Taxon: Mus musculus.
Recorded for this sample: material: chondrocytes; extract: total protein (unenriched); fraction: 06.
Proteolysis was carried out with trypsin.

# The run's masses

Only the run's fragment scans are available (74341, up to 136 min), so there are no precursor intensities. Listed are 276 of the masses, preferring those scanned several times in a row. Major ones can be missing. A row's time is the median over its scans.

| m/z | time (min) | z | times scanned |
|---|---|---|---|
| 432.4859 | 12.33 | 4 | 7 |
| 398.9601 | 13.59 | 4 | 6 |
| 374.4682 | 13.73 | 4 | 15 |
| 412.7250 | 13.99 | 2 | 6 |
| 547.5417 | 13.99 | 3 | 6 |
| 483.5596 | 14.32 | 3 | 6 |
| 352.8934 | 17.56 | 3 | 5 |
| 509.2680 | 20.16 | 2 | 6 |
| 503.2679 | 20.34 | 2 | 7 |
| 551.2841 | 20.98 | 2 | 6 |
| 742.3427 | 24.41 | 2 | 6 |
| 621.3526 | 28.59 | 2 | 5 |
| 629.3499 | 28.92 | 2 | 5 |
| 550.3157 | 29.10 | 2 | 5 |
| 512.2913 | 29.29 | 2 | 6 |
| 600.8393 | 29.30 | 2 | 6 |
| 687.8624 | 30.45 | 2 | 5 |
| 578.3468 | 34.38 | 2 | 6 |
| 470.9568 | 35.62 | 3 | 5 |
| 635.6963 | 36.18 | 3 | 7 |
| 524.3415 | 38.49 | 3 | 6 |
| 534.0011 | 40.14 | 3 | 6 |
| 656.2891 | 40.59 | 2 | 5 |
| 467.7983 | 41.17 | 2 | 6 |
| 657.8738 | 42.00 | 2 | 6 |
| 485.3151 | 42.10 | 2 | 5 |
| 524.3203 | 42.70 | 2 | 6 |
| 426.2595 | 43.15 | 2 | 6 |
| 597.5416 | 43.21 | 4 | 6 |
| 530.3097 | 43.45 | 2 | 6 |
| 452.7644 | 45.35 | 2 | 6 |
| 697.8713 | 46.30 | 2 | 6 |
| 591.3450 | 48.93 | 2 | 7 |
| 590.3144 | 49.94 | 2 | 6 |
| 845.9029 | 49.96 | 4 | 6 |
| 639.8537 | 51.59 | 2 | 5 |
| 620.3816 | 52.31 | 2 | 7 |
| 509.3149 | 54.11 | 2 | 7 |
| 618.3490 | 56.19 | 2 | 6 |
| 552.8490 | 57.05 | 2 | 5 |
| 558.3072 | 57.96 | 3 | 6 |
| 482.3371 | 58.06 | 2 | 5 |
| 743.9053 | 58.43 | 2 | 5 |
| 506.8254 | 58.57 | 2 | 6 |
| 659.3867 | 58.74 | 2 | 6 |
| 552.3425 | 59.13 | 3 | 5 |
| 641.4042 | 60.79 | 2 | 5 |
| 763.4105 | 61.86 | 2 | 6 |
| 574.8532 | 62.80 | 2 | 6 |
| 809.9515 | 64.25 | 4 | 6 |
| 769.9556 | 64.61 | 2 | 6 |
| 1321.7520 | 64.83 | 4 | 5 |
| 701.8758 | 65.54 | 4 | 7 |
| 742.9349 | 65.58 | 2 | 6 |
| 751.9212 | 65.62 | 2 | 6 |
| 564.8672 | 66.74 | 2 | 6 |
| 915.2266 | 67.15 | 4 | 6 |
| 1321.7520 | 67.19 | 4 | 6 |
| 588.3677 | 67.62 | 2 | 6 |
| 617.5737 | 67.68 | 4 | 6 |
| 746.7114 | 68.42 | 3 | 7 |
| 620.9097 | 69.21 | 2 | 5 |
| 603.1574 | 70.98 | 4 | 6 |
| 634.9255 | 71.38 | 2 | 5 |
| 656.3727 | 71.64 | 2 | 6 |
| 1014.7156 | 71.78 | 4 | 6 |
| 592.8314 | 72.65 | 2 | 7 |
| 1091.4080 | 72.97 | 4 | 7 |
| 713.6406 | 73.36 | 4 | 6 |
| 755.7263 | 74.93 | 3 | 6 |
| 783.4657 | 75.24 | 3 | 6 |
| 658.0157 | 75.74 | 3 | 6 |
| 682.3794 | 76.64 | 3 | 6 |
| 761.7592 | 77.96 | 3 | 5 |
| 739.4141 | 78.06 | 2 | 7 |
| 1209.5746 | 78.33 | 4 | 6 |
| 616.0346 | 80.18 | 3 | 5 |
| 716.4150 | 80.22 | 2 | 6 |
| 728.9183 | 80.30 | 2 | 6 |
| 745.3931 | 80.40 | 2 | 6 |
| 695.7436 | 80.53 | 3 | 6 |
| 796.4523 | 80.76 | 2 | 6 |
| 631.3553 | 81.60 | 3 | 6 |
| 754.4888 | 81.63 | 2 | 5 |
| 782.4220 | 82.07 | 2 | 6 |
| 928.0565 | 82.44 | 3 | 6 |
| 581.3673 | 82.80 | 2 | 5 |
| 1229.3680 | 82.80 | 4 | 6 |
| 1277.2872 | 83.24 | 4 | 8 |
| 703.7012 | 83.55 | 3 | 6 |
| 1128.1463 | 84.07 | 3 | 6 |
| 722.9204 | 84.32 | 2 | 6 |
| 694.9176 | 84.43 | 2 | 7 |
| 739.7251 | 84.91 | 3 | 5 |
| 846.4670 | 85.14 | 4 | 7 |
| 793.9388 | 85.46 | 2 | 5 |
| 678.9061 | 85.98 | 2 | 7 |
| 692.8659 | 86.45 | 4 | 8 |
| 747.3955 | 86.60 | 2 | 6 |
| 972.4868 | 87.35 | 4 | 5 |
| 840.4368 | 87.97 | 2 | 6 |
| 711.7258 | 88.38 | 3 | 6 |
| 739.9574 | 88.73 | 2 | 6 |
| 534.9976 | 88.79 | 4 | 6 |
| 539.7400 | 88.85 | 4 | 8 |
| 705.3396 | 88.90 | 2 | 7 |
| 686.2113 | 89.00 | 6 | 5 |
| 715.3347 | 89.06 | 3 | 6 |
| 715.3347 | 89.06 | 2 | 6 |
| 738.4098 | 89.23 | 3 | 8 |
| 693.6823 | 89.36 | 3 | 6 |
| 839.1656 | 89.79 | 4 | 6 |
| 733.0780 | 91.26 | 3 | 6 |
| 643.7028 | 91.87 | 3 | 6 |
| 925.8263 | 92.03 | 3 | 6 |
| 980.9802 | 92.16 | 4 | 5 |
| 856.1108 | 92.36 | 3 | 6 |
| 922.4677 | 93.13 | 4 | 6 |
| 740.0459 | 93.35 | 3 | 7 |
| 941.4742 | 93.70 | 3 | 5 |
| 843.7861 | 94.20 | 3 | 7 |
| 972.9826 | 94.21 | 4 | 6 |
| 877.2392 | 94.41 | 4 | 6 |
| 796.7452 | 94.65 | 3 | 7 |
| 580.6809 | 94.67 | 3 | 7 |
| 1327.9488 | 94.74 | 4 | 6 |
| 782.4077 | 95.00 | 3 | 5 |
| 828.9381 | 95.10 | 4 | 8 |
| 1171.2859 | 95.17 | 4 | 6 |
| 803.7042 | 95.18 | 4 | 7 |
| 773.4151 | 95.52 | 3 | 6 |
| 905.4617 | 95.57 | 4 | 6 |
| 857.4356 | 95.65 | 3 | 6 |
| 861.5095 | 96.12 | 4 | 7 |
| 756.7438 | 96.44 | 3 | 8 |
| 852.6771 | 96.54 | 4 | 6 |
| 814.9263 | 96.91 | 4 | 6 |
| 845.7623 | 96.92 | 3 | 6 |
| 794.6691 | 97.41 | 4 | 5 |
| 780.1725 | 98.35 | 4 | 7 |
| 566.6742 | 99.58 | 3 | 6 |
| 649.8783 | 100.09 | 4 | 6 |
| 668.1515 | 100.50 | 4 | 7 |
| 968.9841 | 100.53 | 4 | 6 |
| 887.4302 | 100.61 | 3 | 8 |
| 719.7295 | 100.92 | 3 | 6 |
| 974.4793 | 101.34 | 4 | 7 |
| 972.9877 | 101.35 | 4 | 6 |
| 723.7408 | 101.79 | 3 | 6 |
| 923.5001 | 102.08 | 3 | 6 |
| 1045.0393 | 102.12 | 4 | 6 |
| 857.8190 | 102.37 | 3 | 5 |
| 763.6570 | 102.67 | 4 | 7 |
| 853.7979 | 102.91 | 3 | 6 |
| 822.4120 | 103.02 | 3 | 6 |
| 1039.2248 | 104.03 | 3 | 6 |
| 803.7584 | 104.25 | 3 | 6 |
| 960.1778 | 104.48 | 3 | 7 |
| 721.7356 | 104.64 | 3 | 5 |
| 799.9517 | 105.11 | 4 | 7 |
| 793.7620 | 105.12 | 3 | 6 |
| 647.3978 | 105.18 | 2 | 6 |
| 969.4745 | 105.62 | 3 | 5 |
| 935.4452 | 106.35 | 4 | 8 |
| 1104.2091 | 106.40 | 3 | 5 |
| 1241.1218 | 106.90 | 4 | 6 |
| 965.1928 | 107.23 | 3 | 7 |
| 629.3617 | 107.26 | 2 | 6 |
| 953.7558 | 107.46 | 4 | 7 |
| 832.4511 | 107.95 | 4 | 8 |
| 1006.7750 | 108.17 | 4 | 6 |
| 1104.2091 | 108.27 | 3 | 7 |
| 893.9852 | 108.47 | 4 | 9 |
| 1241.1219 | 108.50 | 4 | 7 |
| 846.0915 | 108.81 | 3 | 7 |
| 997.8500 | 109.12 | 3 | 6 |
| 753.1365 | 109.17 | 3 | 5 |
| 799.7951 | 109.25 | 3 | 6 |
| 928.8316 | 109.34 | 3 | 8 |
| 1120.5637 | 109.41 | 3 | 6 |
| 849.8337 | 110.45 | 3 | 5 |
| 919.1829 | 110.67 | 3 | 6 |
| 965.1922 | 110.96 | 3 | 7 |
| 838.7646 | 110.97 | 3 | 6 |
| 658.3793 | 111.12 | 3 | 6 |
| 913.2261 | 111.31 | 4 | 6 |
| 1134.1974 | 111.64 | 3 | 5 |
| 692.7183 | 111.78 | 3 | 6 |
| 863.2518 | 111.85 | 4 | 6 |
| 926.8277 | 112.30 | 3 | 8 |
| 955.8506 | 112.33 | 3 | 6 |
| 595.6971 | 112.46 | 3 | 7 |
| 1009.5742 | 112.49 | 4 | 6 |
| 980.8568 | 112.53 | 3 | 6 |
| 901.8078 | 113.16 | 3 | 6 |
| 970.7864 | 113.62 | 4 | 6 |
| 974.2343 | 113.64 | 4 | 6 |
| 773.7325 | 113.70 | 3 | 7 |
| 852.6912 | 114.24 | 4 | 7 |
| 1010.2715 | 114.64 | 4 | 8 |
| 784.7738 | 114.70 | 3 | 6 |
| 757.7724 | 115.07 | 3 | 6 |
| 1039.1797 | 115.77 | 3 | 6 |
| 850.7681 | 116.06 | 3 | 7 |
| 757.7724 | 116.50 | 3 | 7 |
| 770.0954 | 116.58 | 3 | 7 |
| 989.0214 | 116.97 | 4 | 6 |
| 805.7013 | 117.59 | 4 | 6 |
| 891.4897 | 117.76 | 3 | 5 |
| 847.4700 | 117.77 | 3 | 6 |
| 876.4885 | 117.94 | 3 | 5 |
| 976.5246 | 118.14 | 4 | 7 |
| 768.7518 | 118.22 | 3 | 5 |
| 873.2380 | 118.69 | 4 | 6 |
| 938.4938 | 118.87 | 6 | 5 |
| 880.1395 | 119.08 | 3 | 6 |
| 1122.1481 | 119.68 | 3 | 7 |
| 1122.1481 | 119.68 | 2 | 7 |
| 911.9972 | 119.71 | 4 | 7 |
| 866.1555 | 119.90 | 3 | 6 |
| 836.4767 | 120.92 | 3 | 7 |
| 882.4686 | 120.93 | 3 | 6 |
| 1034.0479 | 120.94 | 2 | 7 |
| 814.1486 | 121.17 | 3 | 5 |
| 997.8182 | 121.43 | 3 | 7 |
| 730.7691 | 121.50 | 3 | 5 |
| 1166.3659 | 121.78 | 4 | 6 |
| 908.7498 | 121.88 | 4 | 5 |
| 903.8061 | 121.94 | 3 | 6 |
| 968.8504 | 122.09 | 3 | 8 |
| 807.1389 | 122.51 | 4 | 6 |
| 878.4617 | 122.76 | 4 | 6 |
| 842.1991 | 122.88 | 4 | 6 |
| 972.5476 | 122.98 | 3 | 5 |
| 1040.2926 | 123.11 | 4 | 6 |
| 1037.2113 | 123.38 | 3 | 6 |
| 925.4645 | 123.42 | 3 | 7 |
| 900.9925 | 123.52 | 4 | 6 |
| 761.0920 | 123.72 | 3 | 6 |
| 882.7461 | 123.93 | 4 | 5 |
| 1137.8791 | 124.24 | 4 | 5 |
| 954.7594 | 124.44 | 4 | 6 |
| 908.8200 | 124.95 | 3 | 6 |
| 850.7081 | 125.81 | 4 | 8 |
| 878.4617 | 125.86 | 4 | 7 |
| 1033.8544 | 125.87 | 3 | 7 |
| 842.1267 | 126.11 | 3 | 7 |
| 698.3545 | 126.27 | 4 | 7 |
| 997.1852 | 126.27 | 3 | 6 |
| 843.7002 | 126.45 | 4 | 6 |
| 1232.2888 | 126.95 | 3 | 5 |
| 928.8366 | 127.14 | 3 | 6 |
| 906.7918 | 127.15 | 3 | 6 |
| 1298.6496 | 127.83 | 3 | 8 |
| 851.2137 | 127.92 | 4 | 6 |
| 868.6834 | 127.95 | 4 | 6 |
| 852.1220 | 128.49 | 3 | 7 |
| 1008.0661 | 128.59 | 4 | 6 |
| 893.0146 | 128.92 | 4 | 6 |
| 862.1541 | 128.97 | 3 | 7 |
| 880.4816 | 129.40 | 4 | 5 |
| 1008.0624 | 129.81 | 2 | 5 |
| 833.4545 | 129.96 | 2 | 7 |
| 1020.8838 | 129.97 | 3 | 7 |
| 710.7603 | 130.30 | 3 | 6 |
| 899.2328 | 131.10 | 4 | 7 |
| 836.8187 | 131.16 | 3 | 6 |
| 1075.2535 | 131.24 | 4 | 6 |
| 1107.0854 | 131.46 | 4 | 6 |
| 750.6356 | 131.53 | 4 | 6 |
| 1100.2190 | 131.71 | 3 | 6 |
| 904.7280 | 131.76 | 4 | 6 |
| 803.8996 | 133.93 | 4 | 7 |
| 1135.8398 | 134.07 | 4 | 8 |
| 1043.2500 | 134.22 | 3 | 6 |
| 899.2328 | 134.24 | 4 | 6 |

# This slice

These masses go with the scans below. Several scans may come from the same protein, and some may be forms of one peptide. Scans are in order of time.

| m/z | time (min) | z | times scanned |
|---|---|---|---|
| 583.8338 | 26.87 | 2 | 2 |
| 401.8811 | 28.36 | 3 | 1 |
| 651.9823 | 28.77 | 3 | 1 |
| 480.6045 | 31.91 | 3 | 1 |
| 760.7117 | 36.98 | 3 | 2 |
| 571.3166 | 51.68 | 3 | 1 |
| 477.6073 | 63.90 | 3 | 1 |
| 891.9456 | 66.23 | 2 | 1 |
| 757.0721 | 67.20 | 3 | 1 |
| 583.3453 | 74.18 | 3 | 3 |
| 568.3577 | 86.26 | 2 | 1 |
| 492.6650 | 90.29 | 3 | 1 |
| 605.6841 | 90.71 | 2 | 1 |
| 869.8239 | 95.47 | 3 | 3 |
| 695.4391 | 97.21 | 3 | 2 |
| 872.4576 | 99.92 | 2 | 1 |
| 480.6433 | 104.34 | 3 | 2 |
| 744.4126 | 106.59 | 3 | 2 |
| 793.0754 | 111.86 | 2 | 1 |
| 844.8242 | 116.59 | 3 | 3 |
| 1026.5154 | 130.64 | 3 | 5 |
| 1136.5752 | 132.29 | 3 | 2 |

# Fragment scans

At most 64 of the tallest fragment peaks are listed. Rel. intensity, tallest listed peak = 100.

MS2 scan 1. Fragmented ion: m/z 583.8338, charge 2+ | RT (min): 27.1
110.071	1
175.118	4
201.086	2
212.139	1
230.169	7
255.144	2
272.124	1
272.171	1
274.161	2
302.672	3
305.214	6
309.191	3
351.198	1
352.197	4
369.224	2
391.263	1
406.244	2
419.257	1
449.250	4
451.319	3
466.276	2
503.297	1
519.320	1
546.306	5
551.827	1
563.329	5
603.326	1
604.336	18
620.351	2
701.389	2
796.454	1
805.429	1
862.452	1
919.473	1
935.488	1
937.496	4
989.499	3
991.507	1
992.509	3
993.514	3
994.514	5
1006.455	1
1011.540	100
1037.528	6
Fragment matches: y1+ +R (175.118), y2+ +P (272.171), y3+ +P (369.224), y4+ +P (466.276), y5+ +P (563.329), y6+ +G (620.351), y8+ +GQ (805.429), b2+ +(tmtpro)-GG (419.257), b4+ +QG (604.336), b5+ +P (701.389), y2-NH3+ (255.144), y3-NH3+ (352.197), y4-NH3+ (449.250), y5-NH3+ (546.306), y6-NH3+ (603.326), a2+ (391.263), a3+ (519.320), whole tag (305.214)
Suggested sequence: (tmtpro)-GGQGPPPPR, near certain
From: Protein PRRC2A (Prrc2a, Q7TSC1)

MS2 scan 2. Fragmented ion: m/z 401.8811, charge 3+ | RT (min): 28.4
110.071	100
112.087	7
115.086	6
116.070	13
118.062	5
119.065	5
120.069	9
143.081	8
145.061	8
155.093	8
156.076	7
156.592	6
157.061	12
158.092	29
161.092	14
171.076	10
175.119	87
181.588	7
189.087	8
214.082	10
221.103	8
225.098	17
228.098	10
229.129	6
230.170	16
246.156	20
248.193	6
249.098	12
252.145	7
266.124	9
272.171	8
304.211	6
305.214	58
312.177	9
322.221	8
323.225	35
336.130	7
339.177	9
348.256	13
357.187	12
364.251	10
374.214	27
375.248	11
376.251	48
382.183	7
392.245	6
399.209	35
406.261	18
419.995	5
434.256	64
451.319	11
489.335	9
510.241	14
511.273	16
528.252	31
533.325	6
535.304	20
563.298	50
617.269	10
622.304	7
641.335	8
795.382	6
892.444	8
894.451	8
Fragment matches: y1+ +R (175.119), y2+ +H (312.177), y2++ (156.592), y3+ +S (399.209), y4+ +E (528.252), y5+ +L (641.335), b1+ +(tmtpro)-E (434.256), b2+ +E (563.298), y1-NH3+ (158.092), y3-NH3+ (382.183), y4-H2O+ (510.241), a1+ (406.261), a2+ (535.304), internal-SH (225.098), H immonium (110.071), R-NH3 immonium (112.087), whole tag (305.214)
Suggested sequence: (tmtpro)-EELESHR, near certain
From: Sodium bicarbonate cotransporter 3 (Slc4a7, Q8BTY2)

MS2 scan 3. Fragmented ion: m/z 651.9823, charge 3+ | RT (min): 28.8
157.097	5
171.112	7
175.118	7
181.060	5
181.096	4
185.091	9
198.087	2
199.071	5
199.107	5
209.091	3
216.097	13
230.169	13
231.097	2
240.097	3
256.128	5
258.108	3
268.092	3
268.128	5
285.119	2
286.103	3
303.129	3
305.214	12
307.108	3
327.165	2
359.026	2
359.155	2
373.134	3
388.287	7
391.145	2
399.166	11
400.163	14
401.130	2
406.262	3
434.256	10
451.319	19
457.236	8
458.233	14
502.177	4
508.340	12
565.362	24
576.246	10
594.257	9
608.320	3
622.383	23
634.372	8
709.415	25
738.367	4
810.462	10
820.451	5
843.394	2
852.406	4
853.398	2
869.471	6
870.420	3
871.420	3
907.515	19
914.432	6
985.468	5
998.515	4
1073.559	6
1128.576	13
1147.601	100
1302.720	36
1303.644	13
Fragment matches: y1+ +K(tmtpro) (451.319), y2+ +G (508.340), y3+ +G (565.362), y4+ +G (622.383), y5+ +S (709.415), y6+ +T (810.462), y7+ +P (907.515), b2+ +SQ (216.097), b3+ +S (303.129), b2-H2O+ (198.087), b2-NH3+ (199.071), b3-H2O+ (285.119), b3-NH3+ (286.103), b4-NH3+ (373.134), internal-TEQ (359.155), internal-SSDT (391.145), whole tag (305.214)
Suggested sequence: SQSSDTEQPSPTSGGGK(tmtpro), near certain
From: Eukaryotic translation initiation factor 4B (Eif4b, Q8BGD9)

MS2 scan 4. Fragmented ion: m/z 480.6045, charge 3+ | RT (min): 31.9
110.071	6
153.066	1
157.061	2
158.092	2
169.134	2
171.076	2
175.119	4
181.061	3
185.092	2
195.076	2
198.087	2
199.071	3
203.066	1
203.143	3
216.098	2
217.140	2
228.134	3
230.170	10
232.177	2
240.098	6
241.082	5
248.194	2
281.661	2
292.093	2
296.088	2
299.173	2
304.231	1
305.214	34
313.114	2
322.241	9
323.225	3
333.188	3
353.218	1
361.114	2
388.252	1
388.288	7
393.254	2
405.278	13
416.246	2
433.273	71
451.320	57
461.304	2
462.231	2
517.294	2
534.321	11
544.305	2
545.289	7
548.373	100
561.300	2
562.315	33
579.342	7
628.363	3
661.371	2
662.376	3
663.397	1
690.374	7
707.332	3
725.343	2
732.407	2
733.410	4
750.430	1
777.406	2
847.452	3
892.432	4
Fragment matches: y1+ +K(tmtpro) (451.320), y2+ +P (548.373), y3+ +D (663.397), y4+ +S (750.430), b1+ +(tmtpro)-Q (433.273), b2+ +E (562.315), b3+ +Q (690.374), b4+ +S (777.406), b5+ +D (892.432), y4-NH3+ (733.410), b2-H2O+ (544.305), b2-NH3+ (545.289), a1+ (405.278), a2+ (534.321), a3+ (662.376), internal-QS-H2O (198.087), internal-SD (203.066), internal-QS (216.098), whole tag (305.214)
Suggested sequence: (tmtpro)-QEQSDPK(tmtpro), near certain
From: Protein PRRC2A (Prrc2a, Q7TSC1)

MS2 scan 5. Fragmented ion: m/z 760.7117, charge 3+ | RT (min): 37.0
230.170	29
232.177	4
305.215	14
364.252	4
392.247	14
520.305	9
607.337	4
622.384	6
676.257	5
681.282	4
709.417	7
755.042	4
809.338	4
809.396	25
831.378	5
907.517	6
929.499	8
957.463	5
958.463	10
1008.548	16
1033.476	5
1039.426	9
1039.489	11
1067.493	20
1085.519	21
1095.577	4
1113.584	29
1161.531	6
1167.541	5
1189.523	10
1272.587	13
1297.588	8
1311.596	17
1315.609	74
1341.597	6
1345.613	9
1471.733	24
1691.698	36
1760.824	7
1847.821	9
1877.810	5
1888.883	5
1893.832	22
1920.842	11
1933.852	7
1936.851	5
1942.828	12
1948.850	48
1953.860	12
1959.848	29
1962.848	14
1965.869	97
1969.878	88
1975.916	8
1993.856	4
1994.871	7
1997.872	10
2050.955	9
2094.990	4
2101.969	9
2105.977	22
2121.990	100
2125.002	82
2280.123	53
Fragment matches: none made
Suggested sequence: none found

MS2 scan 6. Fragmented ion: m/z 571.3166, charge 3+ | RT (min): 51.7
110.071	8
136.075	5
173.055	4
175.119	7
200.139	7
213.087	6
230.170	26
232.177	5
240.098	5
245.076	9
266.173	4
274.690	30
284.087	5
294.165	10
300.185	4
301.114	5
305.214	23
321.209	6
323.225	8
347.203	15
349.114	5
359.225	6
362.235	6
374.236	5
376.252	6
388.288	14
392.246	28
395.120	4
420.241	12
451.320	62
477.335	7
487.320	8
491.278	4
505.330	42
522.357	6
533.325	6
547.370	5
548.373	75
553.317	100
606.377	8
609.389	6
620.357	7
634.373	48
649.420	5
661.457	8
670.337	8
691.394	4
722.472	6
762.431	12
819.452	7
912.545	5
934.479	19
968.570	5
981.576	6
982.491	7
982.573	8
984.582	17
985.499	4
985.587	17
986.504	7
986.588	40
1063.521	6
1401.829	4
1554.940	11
Fragment matches: y1+ +K(tmtpro) (451.320), y2+ +P (548.373), y2++ (274.690), y3+ +T (649.420), b1+ +(tmtpro)-S (392.246), b2+ +L (505.330), b3+ +E (634.373), b4+ +Q (762.431), b5+ +G (819.452), b6+ +D (934.479), b7+ +E (1063.521), b2-H2O+ (487.320), a2+ (477.335), a3+ (606.377), internal-GD (173.055), internal-DE (245.076), internal-QGD (301.114), whole tag (305.214)
Suggested sequence: (tmtpro)-SLEQGDETPK(tmtpro), near certain
From: Protein PRRC2A (Prrc2a, Q7TSC1)

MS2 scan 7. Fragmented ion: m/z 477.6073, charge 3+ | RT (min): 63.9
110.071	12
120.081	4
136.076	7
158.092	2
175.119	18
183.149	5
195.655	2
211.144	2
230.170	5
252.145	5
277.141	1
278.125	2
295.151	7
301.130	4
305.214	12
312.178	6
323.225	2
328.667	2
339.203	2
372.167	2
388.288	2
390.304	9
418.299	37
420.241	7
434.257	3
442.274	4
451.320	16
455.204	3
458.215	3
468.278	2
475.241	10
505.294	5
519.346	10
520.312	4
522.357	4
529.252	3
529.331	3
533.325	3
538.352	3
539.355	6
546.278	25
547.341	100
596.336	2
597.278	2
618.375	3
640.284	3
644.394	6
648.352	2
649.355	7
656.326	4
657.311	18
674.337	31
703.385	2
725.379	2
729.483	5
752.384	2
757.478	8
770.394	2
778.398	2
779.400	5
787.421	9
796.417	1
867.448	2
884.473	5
Fragment matches: y1+ +R (175.119), y2+ +H (312.178), y3+ +Y (475.241), y4+ +A (546.278), y5+ +Q (674.337), y6+ +L (787.421), y7+ +P (884.473), b1+ +(tmtpro)-L (418.299), b2+ +E (547.341), b3+ +P (644.394), b4+ +L (757.478), y1-NH3+ (158.092), y2-NH3+ (295.151), y3-NH3+ (458.215), y4-NH3+ (529.252), y5-NH3+ (657.311), y6-NH3+ (770.394), y7-NH3+ (867.448), b2-H2O+ (529.331), a1+ (390.304), a2+ (519.346), a4+ (729.483), internal-PL-CO (183.149), internal-PL (211.144), internal-YH (301.130), internal-PLQ (339.203), internal-AYH (372.167), H immonium (110.071), Y immonium (136.076), whole tag (305.214)
Suggested sequence: (tmtpro)-LEPLQAYHR, near certain
From: GDP-fucose protein O-fucosyltransferase 1 (Pofut1, Q91ZW2)

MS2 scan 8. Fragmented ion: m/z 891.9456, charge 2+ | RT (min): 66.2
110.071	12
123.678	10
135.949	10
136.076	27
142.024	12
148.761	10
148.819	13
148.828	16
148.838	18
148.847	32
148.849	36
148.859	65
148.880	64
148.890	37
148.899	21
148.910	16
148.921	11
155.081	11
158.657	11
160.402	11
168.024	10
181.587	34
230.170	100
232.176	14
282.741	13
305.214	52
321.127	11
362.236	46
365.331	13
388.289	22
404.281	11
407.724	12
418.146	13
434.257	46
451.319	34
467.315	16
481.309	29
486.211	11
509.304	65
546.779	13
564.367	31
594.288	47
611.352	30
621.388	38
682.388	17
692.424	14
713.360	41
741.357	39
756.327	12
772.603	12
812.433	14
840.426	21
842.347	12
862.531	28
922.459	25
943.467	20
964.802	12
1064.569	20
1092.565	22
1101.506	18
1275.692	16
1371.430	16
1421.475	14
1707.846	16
Fragment matches: y1+ +K(tmtpro) (451.319), y2+ +C(cam) (611.352), y3+ +A (682.388), y5+ +C(cam)T (943.467), b1+ +(tmtpro)-E (434.257), b2+ +C(cam) (594.288), b3+ +F (741.357), b4+ +V (840.426), b6+ +C(cam)T (1101.506), a3+ (713.360), a4+ (812.433), whole tag (305.214)
Suggested sequence: (tmtpro)-EC(cam)FVC(cam)TAC(cam)K(tmtpro), near certain
From: Four and a half LIM domains protein 2 (Fhl2, O70433)

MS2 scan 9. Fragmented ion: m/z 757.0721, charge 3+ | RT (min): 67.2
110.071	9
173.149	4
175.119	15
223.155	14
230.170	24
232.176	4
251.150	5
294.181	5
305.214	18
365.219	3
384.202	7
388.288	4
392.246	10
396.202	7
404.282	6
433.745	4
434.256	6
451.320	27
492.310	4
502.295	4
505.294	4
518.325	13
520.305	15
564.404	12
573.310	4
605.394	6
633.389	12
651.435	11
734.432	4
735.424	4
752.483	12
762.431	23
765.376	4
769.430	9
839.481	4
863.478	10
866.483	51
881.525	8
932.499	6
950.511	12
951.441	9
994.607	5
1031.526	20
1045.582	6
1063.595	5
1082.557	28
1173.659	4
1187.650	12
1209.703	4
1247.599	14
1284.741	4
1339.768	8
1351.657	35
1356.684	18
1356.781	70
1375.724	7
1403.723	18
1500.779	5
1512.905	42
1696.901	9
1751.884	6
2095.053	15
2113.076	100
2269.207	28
Fragment matches: y1+ +R (175.119), y6+ (573.310), y8+ +PV (769.430), y9+ +P (866.483), y9++ (433.745), y11+ +SE (1082.557), y14+ +PGD (1351.657), y17+ +PFR (1751.884), b1+ +(tmtpro)-V (404.282), b2+ +N (518.325), b8+ (1187.650), b10+ +SE (1403.723), b11+ +P (1500.779), b13+ +PV (1696.901), a10+ (1375.724), precursor+ (2269.207), internal-PPV (294.181), internal-PPVA (365.219), whole tag (305.214)
Suggested sequence: (tmtpro)-VNPFRPGDSEPPVAAGAQR, very likely
From: Zyxin (Zyx, Q62523)

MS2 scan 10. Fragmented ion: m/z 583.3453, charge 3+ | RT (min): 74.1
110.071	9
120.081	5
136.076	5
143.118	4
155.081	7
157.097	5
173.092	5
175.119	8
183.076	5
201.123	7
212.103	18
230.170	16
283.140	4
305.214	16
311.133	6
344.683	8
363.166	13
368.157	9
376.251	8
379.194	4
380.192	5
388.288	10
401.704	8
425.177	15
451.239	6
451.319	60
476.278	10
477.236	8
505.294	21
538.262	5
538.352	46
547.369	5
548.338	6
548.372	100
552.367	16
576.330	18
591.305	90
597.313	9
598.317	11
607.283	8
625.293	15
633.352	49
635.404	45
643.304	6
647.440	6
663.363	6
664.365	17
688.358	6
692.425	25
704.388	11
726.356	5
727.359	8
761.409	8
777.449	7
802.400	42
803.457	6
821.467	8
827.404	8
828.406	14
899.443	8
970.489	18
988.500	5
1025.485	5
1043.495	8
Fragment matches: y1+ +K(tmtpro) (451.319), y2+ +P (548.372), y3+ +V (647.440), b2+ +(tmtpro)-GN (476.278), b3+ +D (591.305), b4+ +P (688.358), b5+ +N (802.400), b7+ +VS (988.500), b7-H2O+ (970.489), whole tag (305.214)
Suggested sequence: (tmtpro)-GNDPNVSLVPK(tmtpro), near certain
From: Protein PRRC2A (Prrc2a, Q7TSC1)

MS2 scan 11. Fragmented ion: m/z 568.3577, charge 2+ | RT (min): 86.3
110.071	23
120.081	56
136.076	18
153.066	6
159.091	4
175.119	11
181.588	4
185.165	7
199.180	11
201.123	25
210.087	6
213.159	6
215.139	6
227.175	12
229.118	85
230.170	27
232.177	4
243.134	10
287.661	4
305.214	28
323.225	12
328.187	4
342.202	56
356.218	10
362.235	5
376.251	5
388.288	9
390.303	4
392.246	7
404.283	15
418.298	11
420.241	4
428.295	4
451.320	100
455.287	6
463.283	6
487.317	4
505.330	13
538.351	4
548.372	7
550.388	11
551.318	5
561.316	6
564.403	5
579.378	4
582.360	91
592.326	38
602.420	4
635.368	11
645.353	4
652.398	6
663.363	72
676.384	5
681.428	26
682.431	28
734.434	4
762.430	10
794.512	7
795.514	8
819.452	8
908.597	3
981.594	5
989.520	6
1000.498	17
Fragment matches: y1+ +K(tmtpro) (451.320), y2+ +M (582.360), y3+ +V (681.428), y4+ +L (794.512), b2+ +VE (229.118), b3+ +L (342.202), b4+ +L (455.287), a2+ (201.123), internal-ELL (356.218), whole tag (305.214)
Suggested sequence: VELLVMK(tmtpro), very likely
From: 26S proteasome non-ATPase regulatory subunit 13 (Psmd13, Q9WVJ2)

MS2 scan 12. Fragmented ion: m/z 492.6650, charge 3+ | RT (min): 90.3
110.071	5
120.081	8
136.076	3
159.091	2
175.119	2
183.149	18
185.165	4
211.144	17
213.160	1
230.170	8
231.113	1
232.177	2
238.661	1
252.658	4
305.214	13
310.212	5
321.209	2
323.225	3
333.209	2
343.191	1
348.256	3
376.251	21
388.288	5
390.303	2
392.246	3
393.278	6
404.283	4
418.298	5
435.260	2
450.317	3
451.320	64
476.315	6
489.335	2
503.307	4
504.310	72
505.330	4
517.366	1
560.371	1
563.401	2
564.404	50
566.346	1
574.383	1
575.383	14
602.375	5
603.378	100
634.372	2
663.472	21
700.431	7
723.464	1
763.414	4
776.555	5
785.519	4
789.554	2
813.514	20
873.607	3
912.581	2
Fragment matches: y1+ +K(tmtpro) (451.320), y2+ +I (564.404), y3+ +V (663.472), y4+ +L (776.555), y5+ +P (873.607), b1+ +(tmtpro)-A (376.251), b2+ +Q (504.310), b3+ +V (603.378), b4+ +P (700.431), b5+ +L (813.514), b6+ +V (912.581), a1+ (348.256), a2+ (476.315), a3+ (575.383), a5+ (785.519), internal-PL-CO (183.149), internal-LV-CO (185.165), internal-PL (211.144), internal-LV (213.160), internal-VPL (310.212), whole tag (305.214)
Suggested sequence: (tmtpro)-AQVPLVIK(tmtpro), near certain
From: Cullin-associated NEDD8-dissociated protein 2 (Cand2, Q6ZQ73)

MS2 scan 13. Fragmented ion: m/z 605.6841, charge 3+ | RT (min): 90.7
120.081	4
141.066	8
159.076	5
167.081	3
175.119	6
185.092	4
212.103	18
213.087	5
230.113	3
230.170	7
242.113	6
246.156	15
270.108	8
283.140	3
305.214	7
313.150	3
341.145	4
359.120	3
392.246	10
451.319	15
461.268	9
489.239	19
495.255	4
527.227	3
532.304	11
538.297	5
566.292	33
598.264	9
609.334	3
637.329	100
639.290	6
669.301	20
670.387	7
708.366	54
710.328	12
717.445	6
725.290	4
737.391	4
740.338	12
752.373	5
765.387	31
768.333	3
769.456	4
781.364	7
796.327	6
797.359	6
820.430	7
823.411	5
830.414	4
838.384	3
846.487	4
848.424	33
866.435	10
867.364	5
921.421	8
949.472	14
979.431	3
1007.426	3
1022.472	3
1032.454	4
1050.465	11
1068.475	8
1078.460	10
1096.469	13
Fragment matches: y1+ +R (175.119), y6+ (670.387), y7+ +V (769.456), b4+ (717.445), b5+ +E (846.487), whole tag (305.214)
Suggested sequence: (tmtpro)-VAELEAQVAVEPVR picked at isotope +1, toss-up
From: Homer protein homolog 3 (Homer3, Q99JP6), if the peptide is right

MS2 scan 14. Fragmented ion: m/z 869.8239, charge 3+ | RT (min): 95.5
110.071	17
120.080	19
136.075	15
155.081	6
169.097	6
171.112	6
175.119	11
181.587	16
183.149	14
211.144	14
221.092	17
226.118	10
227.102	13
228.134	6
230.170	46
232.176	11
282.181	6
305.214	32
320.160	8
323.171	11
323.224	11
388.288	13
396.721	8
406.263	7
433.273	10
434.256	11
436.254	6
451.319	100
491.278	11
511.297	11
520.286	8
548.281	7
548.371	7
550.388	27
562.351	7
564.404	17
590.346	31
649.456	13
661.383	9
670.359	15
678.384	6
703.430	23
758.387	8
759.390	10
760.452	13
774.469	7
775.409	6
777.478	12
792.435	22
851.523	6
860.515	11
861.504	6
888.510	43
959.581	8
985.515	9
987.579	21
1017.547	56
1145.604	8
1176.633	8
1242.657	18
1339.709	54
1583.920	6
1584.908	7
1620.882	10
Fragment matches: y1+ +R (175.119), y5+ (511.297), y8+ +PPS (792.435), y8++ (396.721), y11+ +PGA (1017.547), y12+ +Q (1145.604), y13+ +P (1242.657), y14+ +P (1339.709), y14++ (670.359), y17+ +PLA (1620.882), b1+ +(tmtpro)-E (434.256), b2+ +G (491.278), b3+ +V (590.346), b4+ +L (703.430), b5+ +G (760.452), b6+ +Q (888.510), b7+ +V (987.579), y8-NH3+ (775.409), a1+ (406.263), a3+ (562.351), a6+ (860.515), a7+ (959.581), internal-PGA (226.118), internal-PLA (282.181), internal-PPQ (323.171), internal-PPQPGA (548.281), whole tag (305.214)
Suggested sequence: (tmtpro)-EGVLGQVPLAPPQPGAPPSPAPAR, near certain
From: Protein PRRC2A (Prrc2a, Q7TSC1)

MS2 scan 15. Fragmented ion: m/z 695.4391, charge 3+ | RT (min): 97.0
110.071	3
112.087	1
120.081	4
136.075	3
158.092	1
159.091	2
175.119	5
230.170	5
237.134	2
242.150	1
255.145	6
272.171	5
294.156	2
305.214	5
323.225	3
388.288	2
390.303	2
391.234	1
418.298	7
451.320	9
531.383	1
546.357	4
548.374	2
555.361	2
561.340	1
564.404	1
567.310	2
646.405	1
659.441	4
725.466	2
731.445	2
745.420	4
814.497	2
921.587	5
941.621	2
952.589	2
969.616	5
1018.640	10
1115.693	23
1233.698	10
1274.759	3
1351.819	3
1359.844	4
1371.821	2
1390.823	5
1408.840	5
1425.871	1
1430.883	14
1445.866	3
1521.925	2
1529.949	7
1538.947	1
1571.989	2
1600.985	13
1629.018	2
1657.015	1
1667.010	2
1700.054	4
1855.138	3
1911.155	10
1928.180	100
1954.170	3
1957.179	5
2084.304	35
Fragment matches: y1+ +R (175.119), y2+ +P (272.171), y5+ +AVI (555.361), y7+ +AV (725.466), y9+ +PV (921.587), y10+ +P (1018.640), y11+ +P (1115.693), y14+ +GPR (1425.871), y15+ +L (1538.947), y16+ +Q (1667.010), b1+ +(tmtpro)-L (418.298), b2+ +Q (546.357), b3+ +L (659.441), b6+ +GPR (969.616), b10+ (1359.844), b11+ +A (1430.883), b12+ +V (1529.949), b13+ +A (1600.985), b14+ +V (1700.054), y1-NH3+ (158.092), y2-NH3+ (255.145), y13-NH3+ (1351.819), y14-NH3+ (1408.840), y15-NH3+ (1521.925), b6-NH3+ (952.589), a1+ (390.303), a6+ (941.621), precursor+ (2084.304), internal-AVA (242.150), internal-PPPV (391.234), internal-PPPVAV (561.340), R-NH3 immonium (112.087), whole tag (305.214)
Suggested sequence: (tmtpro)-LQLGPRPPPVAVAVIPR, near certain
From: Cyclin-dependent kinase inhibitor 1C (Cdkn1c, P49919)

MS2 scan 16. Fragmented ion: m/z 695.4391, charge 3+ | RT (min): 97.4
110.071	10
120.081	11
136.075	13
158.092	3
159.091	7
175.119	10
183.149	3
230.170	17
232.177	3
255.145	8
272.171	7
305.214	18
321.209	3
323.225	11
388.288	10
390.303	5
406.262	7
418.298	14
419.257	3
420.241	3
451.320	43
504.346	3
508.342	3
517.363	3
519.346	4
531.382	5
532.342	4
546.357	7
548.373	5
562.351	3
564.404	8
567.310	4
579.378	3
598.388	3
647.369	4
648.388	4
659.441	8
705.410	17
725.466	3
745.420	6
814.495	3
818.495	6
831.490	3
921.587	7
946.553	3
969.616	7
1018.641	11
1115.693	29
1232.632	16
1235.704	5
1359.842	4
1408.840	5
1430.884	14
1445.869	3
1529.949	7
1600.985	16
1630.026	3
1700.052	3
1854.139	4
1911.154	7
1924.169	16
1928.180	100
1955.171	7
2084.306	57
The same precursor as scan 15 and at about the same time. The peaks in common include that scan's b13+, b14+, y1+, y2+, y7+, y9+, y10+ and y11+.
Fragment matches: y1+ +R (175.119), y2+ +P (272.171), y7+ (725.466), y9+ +PV (921.587), y10+ +P (1018.641), y11+ +P (1115.693), b1+ +(tmtpro)-L (418.298), b2+ +Q (546.357), b3+ +L (659.441), b6+ +GPR (969.616), b10+ (1359.842), b11+ +A (1430.884), b12+ +V (1529.949), b13+ +A (1600.985), b14+ +V (1700.052), y1-NH3+ (158.092), y2-NH3+ (255.145), y14-NH3+ (1408.840), a1+ (390.303), precursor+ (2084.306), whole tag (305.214)
Suggested sequence: (tmtpro)-LQLGPRPPPVAVAVIPR, near certain
From: Cyclin-dependent kinase inhibitor 1C (Cdkn1c, P49919)

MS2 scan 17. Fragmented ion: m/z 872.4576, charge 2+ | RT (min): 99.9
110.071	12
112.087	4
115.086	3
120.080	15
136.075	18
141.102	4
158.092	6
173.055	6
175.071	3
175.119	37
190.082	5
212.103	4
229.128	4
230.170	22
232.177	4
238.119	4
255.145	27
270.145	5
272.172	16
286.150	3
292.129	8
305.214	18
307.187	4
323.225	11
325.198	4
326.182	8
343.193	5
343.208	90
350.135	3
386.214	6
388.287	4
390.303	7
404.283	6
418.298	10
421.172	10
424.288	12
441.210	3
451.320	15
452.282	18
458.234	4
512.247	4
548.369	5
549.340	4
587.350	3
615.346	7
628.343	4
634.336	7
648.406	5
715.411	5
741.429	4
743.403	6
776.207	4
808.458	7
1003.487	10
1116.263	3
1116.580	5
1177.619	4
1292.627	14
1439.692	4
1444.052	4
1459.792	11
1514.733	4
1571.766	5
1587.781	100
Fragment matches: y1+ +R (175.119), y2+ +P (272.172), y3+ +A (343.208), y4+ +D (458.234), y6+ +AV (628.343), y7+ +L (741.429), y11+ (1292.627), b1+ +(tmtpro)-F (452.282), b2+ +Y (615.346), b3+ +Q (743.403), b5+ +EM (1003.487), b6+ +L (1116.580), y1-NH3+ (158.092), y2-NH3+ (255.145), y3-H2O+ (325.198), y3-NH3+ (326.182), y4-NH3+ (441.210), a1+ (424.288), a2+ (587.350), a3+ (715.411), internal-YQ (292.129), internal-YQE (421.172), R-NH3 immonium (112.087), F immonium (120.080), Y immonium (136.075), whole tag (305.214)
Suggested sequence: (tmtpro)-FYQEMLAVDAPR, near certain
From: Insulin-degrading enzyme (Ide, Q9JHR7)

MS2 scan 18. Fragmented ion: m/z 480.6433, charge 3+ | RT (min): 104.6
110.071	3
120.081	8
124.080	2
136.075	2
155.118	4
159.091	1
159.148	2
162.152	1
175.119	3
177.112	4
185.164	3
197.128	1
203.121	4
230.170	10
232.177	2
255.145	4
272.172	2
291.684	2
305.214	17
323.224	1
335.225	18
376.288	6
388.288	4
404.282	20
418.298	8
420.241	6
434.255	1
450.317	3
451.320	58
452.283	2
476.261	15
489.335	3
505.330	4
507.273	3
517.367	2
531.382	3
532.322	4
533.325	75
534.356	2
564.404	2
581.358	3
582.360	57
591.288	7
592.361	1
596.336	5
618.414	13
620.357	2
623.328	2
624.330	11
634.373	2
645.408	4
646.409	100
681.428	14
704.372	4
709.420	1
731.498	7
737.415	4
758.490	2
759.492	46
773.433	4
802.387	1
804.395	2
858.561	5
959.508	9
Compared with scan 11, the neutral mass is about 304.21 Da heavier. The peaks in common include that scan's y1+, y2+ and y3+. Shifted by that mass: scan 11's b2+ to 533.325, b3+ to 646.409, b4+ to 759.492.
Fragment matches: y1+ +K(tmtpro) (451.320), y2+ +M (582.360), y2++ (291.684), y3+ +V (681.428), b1+ +(tmtpro)-V (404.282), b2+ +E (533.325), b3+ +L (646.409), b4+ +L (759.492), b5+ +V (858.561), a1+ (376.288), a2+ (505.330), a3+ (618.414), a4+ (731.498), whole tag (305.214)
Suggested sequence: (tmtpro)-VELLVMK(tmtpro), near certain
From: 26S proteasome non-ATPase regulatory subunit 13 (Psmd13, Q9WVJ2)

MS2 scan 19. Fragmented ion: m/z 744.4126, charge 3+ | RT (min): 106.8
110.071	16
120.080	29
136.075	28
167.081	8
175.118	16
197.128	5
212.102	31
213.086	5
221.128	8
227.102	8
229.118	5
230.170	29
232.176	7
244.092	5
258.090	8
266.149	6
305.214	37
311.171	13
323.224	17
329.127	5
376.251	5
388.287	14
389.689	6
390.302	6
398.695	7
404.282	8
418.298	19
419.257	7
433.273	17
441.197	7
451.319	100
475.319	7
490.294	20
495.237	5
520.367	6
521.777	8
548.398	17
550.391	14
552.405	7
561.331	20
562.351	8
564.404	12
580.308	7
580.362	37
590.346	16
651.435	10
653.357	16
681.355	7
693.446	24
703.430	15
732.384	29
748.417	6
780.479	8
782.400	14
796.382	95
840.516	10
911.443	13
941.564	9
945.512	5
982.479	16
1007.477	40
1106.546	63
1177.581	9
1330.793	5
Fragment matches: y1+ +K(tmtpro) (451.319), y2+ +E (580.362), y3+ +L (693.446), y4+ +F (840.516), y5+ +T (941.564), b1+ +(tmtpro)-Q (433.273), b2+ +M(ox) (580.308), b3+ +T (681.355), b4+ +D (796.382), b6+ +PN (1007.477), b7+ +V (1106.546), b8+ +A (1177.581), y2-H2O+ (562.351), b4-CH4SO+ (732.384), a3+ (653.357), internal-PN (212.102), internal-DP (213.086), internal-PNV (311.171), F immonium (120.080), whole tag (305.214)
Suggested sequence: (tmtpro)-QM(ox)TDPNVALTFLEK(tmtpro), near certain
From: 26S proteasome non-ATPase regulatory subunit 13 (Psmd13, Q9WVJ2)

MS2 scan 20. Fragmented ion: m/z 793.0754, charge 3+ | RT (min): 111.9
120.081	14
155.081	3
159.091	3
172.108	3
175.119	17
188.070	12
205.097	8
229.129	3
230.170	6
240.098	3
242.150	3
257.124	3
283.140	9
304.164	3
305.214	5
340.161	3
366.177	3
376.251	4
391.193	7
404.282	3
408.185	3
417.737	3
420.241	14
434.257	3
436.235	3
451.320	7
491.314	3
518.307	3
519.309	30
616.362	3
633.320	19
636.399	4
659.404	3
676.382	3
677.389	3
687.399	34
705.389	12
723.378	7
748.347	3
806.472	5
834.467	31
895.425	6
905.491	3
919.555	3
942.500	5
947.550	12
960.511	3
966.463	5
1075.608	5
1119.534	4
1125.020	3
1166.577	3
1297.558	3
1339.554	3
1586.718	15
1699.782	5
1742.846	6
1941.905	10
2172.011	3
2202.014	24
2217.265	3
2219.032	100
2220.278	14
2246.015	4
Fragment matches: y1+ +W (205.097), y2+ +V (304.164), b1+ +(tmtpro)-D (420.241), b2+ +V (519.309), b3+ +P (616.362), b4+ +A (687.399), b5+ +F (834.467), b6+ +L (947.550), b7+ +Q (1075.608), a2+ (491.314), a4+ (659.404), a5+ (806.472), a6+ (919.555), internal-AAV (242.150), internal-GQA (257.124), internal-PGQ (283.140), internal-GPGQ (340.161), F immonium (120.081), W immonium (159.091), whole tag (305.214)
Suggested sequence: (tmtpro)-DVPAFLQQSQSSGPGQAAVW, very likely
From: 26S proteasome non-ATPase regulatory subunit 13 (Psmd13, Q9WVJ2)

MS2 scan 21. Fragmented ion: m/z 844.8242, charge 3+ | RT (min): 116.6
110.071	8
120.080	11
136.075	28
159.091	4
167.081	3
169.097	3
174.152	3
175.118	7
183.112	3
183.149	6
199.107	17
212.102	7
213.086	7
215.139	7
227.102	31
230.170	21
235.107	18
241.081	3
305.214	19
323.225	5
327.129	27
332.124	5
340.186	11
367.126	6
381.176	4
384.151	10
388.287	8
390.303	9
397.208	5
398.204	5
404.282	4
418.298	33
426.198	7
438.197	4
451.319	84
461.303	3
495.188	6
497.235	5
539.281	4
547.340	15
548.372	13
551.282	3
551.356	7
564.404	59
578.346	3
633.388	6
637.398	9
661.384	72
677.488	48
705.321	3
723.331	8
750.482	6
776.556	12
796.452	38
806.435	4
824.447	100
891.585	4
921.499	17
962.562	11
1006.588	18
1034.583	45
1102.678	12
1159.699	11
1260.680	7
Fragment matches: y1+ +K(tmtpro) (451.319), y2+ +L (564.404), y3+ +L (677.488), y4+ +V (776.556), y5+ +D (891.585), y7+ +PN (1102.678), y8+ +G (1159.699), b1+ +(tmtpro)-L (418.298), b2+ +E (547.340), b3+ +N (661.384), b4+ +Y (824.447), b5+ +P (921.499), b6+ +I (1034.583), b8+ +PE (1260.680), b4-H2O+ (806.435), a1+ (390.303), a3+ (633.388), a4+ (796.452), a6+ (1006.588), internal-PE-CO (199.107), internal-PN (212.102), internal-PE (227.102), internal-PND (327.129), internal-IPE (340.186), internal-GPND (384.151), internal-PELG (397.208), internal-PNDV (426.198), internal-PNDVL (539.281), Y immonium (136.075), whole tag (305.214)
Suggested sequence: (tmtpro)-LENYPIPELGPNDVLLK(tmtpro), near certain
From: Sorbitol dehydrogenase (Sord, Q64442)

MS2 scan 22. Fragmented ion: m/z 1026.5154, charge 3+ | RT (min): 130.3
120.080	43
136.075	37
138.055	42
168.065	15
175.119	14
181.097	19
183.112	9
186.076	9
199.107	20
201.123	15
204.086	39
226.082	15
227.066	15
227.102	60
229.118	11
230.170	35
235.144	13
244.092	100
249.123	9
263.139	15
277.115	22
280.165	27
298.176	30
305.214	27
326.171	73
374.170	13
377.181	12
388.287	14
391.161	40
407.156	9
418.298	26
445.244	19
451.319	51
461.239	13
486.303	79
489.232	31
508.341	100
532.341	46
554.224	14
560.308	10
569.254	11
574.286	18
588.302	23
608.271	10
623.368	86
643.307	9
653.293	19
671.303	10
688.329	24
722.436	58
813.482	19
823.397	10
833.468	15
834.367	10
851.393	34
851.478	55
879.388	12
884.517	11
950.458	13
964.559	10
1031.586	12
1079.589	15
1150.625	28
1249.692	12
Fragment matches: y1+ +K(tmtpro) (451.319), y2+ +G (508.341), y3+ +D (623.368), y4+ +V (722.436), y5+ +E (851.478), y6+ +I (964.559), y7+ +D (1079.589), y8+ +A (1150.625), y9+ +V (1249.692), b2+ +DQ (244.092), b3+ +F (391.161), b7+ (879.388), y5-H2O+ (833.468), b2-H2O+ (226.082), b2-NH3+ (227.066), a7+ (851.393), internal-PT-H2O (181.097), internal-TV-H2O (183.112), internal-PT (199.107), internal-TV (201.123), internal-PE (227.102), internal-EV (229.118), internal-VY-CO (235.144), internal-VY (263.139), internal-VPT-H2O (280.165), internal-VPT (298.176), internal-PEV (326.171), internal-FPE (374.170), internal-NYV (377.181), internal-ENY (407.156), internal-PTVF (445.244), internal-YVPT (461.239), internal-PEVY (489.232), internal-FENY (554.224), internal-PTVFE (574.286), internal-PEVYV (588.302), internal-PTVFEN (688.329), F immonium (120.080), Y immonium (136.075), whole tag (305.214)
Suggested sequence: DQFPEVYVPTVFENYVADIEVDGK(tmtpro), near certain
From: Transforming protein RhoA (Rhoa, Q9QUI0)

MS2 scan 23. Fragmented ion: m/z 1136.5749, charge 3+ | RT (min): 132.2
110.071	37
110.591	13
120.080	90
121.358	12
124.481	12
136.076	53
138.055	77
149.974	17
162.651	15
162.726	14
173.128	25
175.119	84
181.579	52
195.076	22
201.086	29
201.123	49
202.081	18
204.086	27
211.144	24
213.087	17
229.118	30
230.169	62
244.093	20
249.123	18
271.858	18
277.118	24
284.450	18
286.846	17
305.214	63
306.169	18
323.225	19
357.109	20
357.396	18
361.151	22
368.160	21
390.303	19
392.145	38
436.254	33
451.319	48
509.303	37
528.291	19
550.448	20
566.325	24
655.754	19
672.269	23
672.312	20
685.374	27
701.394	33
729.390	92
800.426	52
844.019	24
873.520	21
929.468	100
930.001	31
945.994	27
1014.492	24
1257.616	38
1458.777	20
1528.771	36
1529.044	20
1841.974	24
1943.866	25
Fragment matches: y1+ +R (175.119), y13+ (1458.777), y17++ (930.001), b2+ +(tmtpro)-GF (509.303), b3+ +G (566.325), b4+ +Y (729.390), b5+ +A (800.426), b6+ +E (929.468), y6-NH3+ (685.374), y11-NH3+ (1257.616), y14-NH3+ (1528.771), y17-NH3+ (1841.974), a4+ (701.394), internal-FGY (368.160), internal-FED (392.145), F immonium (120.080), Y immonium (136.076), whole tag (305.214)
Suggested sequence: (tmtpro)-GFGYAEFEDLDSLLSALSLNEESLGNRR picked at isotope +1, very likely
From: Eukaryotic translation initiation factor 4B (Eif4b, Q8BGD9)

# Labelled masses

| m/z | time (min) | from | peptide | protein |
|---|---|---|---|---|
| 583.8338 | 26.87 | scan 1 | (tmtpro)-GGQGPPPPR | Prrc2a |
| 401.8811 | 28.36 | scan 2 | (tmtpro)-EELESHR | Slc4a7 |
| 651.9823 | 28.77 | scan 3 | SQSSDTEQPSPTSGGGK(tmtpro) | Eif4b |
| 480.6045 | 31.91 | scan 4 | (tmtpro)-QEQSDPK(tmtpro) | Prrc2a |
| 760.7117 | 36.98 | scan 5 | unknown | - |
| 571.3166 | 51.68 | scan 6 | (tmtpro)-SLEQGDETPK(tmtpro) | Prrc2a |
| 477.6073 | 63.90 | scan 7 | (tmtpro)-LEPLQAYHR | Pofut1 |
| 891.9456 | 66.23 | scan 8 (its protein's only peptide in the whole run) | (tmtpro)-EC(cam)FVC(cam)TAC(cam)K(tmtpro) | Fhl2 (rests on one peptide) |
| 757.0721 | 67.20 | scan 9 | (tmtpro)-VNPFRPGDSEPPVAAGAQR | Zyx |
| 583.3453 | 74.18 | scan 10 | (tmtpro)-GNDPNVSLVPK(tmtpro) | Prrc2a |
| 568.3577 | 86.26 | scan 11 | VELLVMK(tmtpro) | Psmd13 |
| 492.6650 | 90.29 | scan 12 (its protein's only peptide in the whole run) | (tmtpro)-AQVPLVIK(tmtpro) | Cand2 (rests on one peptide) |
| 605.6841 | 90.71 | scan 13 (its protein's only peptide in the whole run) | (tmtpro)-VAELEAQVAVEPVR picked at isotope +1 (uncertain) | Homer3, if the peptide is right (rests on one peptide) |
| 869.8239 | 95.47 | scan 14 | (tmtpro)-EGVLGQVPLAPPQPGAPPSPAPAR | Prrc2a |
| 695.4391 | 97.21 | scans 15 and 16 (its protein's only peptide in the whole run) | (tmtpro)-LQLGPRPPPVAVAVIPR | Cdkn1c (rests on one peptide) |
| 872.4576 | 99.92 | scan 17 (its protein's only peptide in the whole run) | (tmtpro)-FYQEMLAVDAPR | Ide (rests on one peptide) |
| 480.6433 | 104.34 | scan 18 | (tmtpro)-VELLVMK(tmtpro) | Psmd13 |
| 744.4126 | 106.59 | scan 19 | (tmtpro)-QM(ox)TDPNVALTFLEK(tmtpro) | Psmd13 |
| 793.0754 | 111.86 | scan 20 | (tmtpro)-DVPAFLQQSQSSGPGQAAVW | Psmd13 |
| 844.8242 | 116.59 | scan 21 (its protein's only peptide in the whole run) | (tmtpro)-LENYPIPELGPNDVLLK(tmtpro) | Sord (rests on one peptide) |
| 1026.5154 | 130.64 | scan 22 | DQFPEVYVPTVFENYVADIEVDGK(tmtpro) | Rhoa |
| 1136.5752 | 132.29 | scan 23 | (tmtpro)-GFGYAEFEDLDSLLSALSLNEESLGNRR picked at isotope +1 | Eif4b |

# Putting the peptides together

- Scans 1, 4, 6, 10 and 14: 5 peptides of Protein PRRC2A (Prrc2a, Q7TSC1). These scans cover residues 71-81, 90-96, 908-916, 967-976 and 1127-1150 of its 2158 residues.
- Scans 3 and 23: 2 peptides of Eukaryotic translation initiation factor 4B (Eif4b, Q8BGD9). These scans cover residues 138-165 and 495-511 of its 611 residues.
- Scans 11, 18, 19 and 20: 3 peptides of 26S proteasome non-ATPase regulatory subunit 13 (Psmd13, Q9WVJ2). These scans cover residues 3-22, 86-99 and 307-313 of its 376 residues.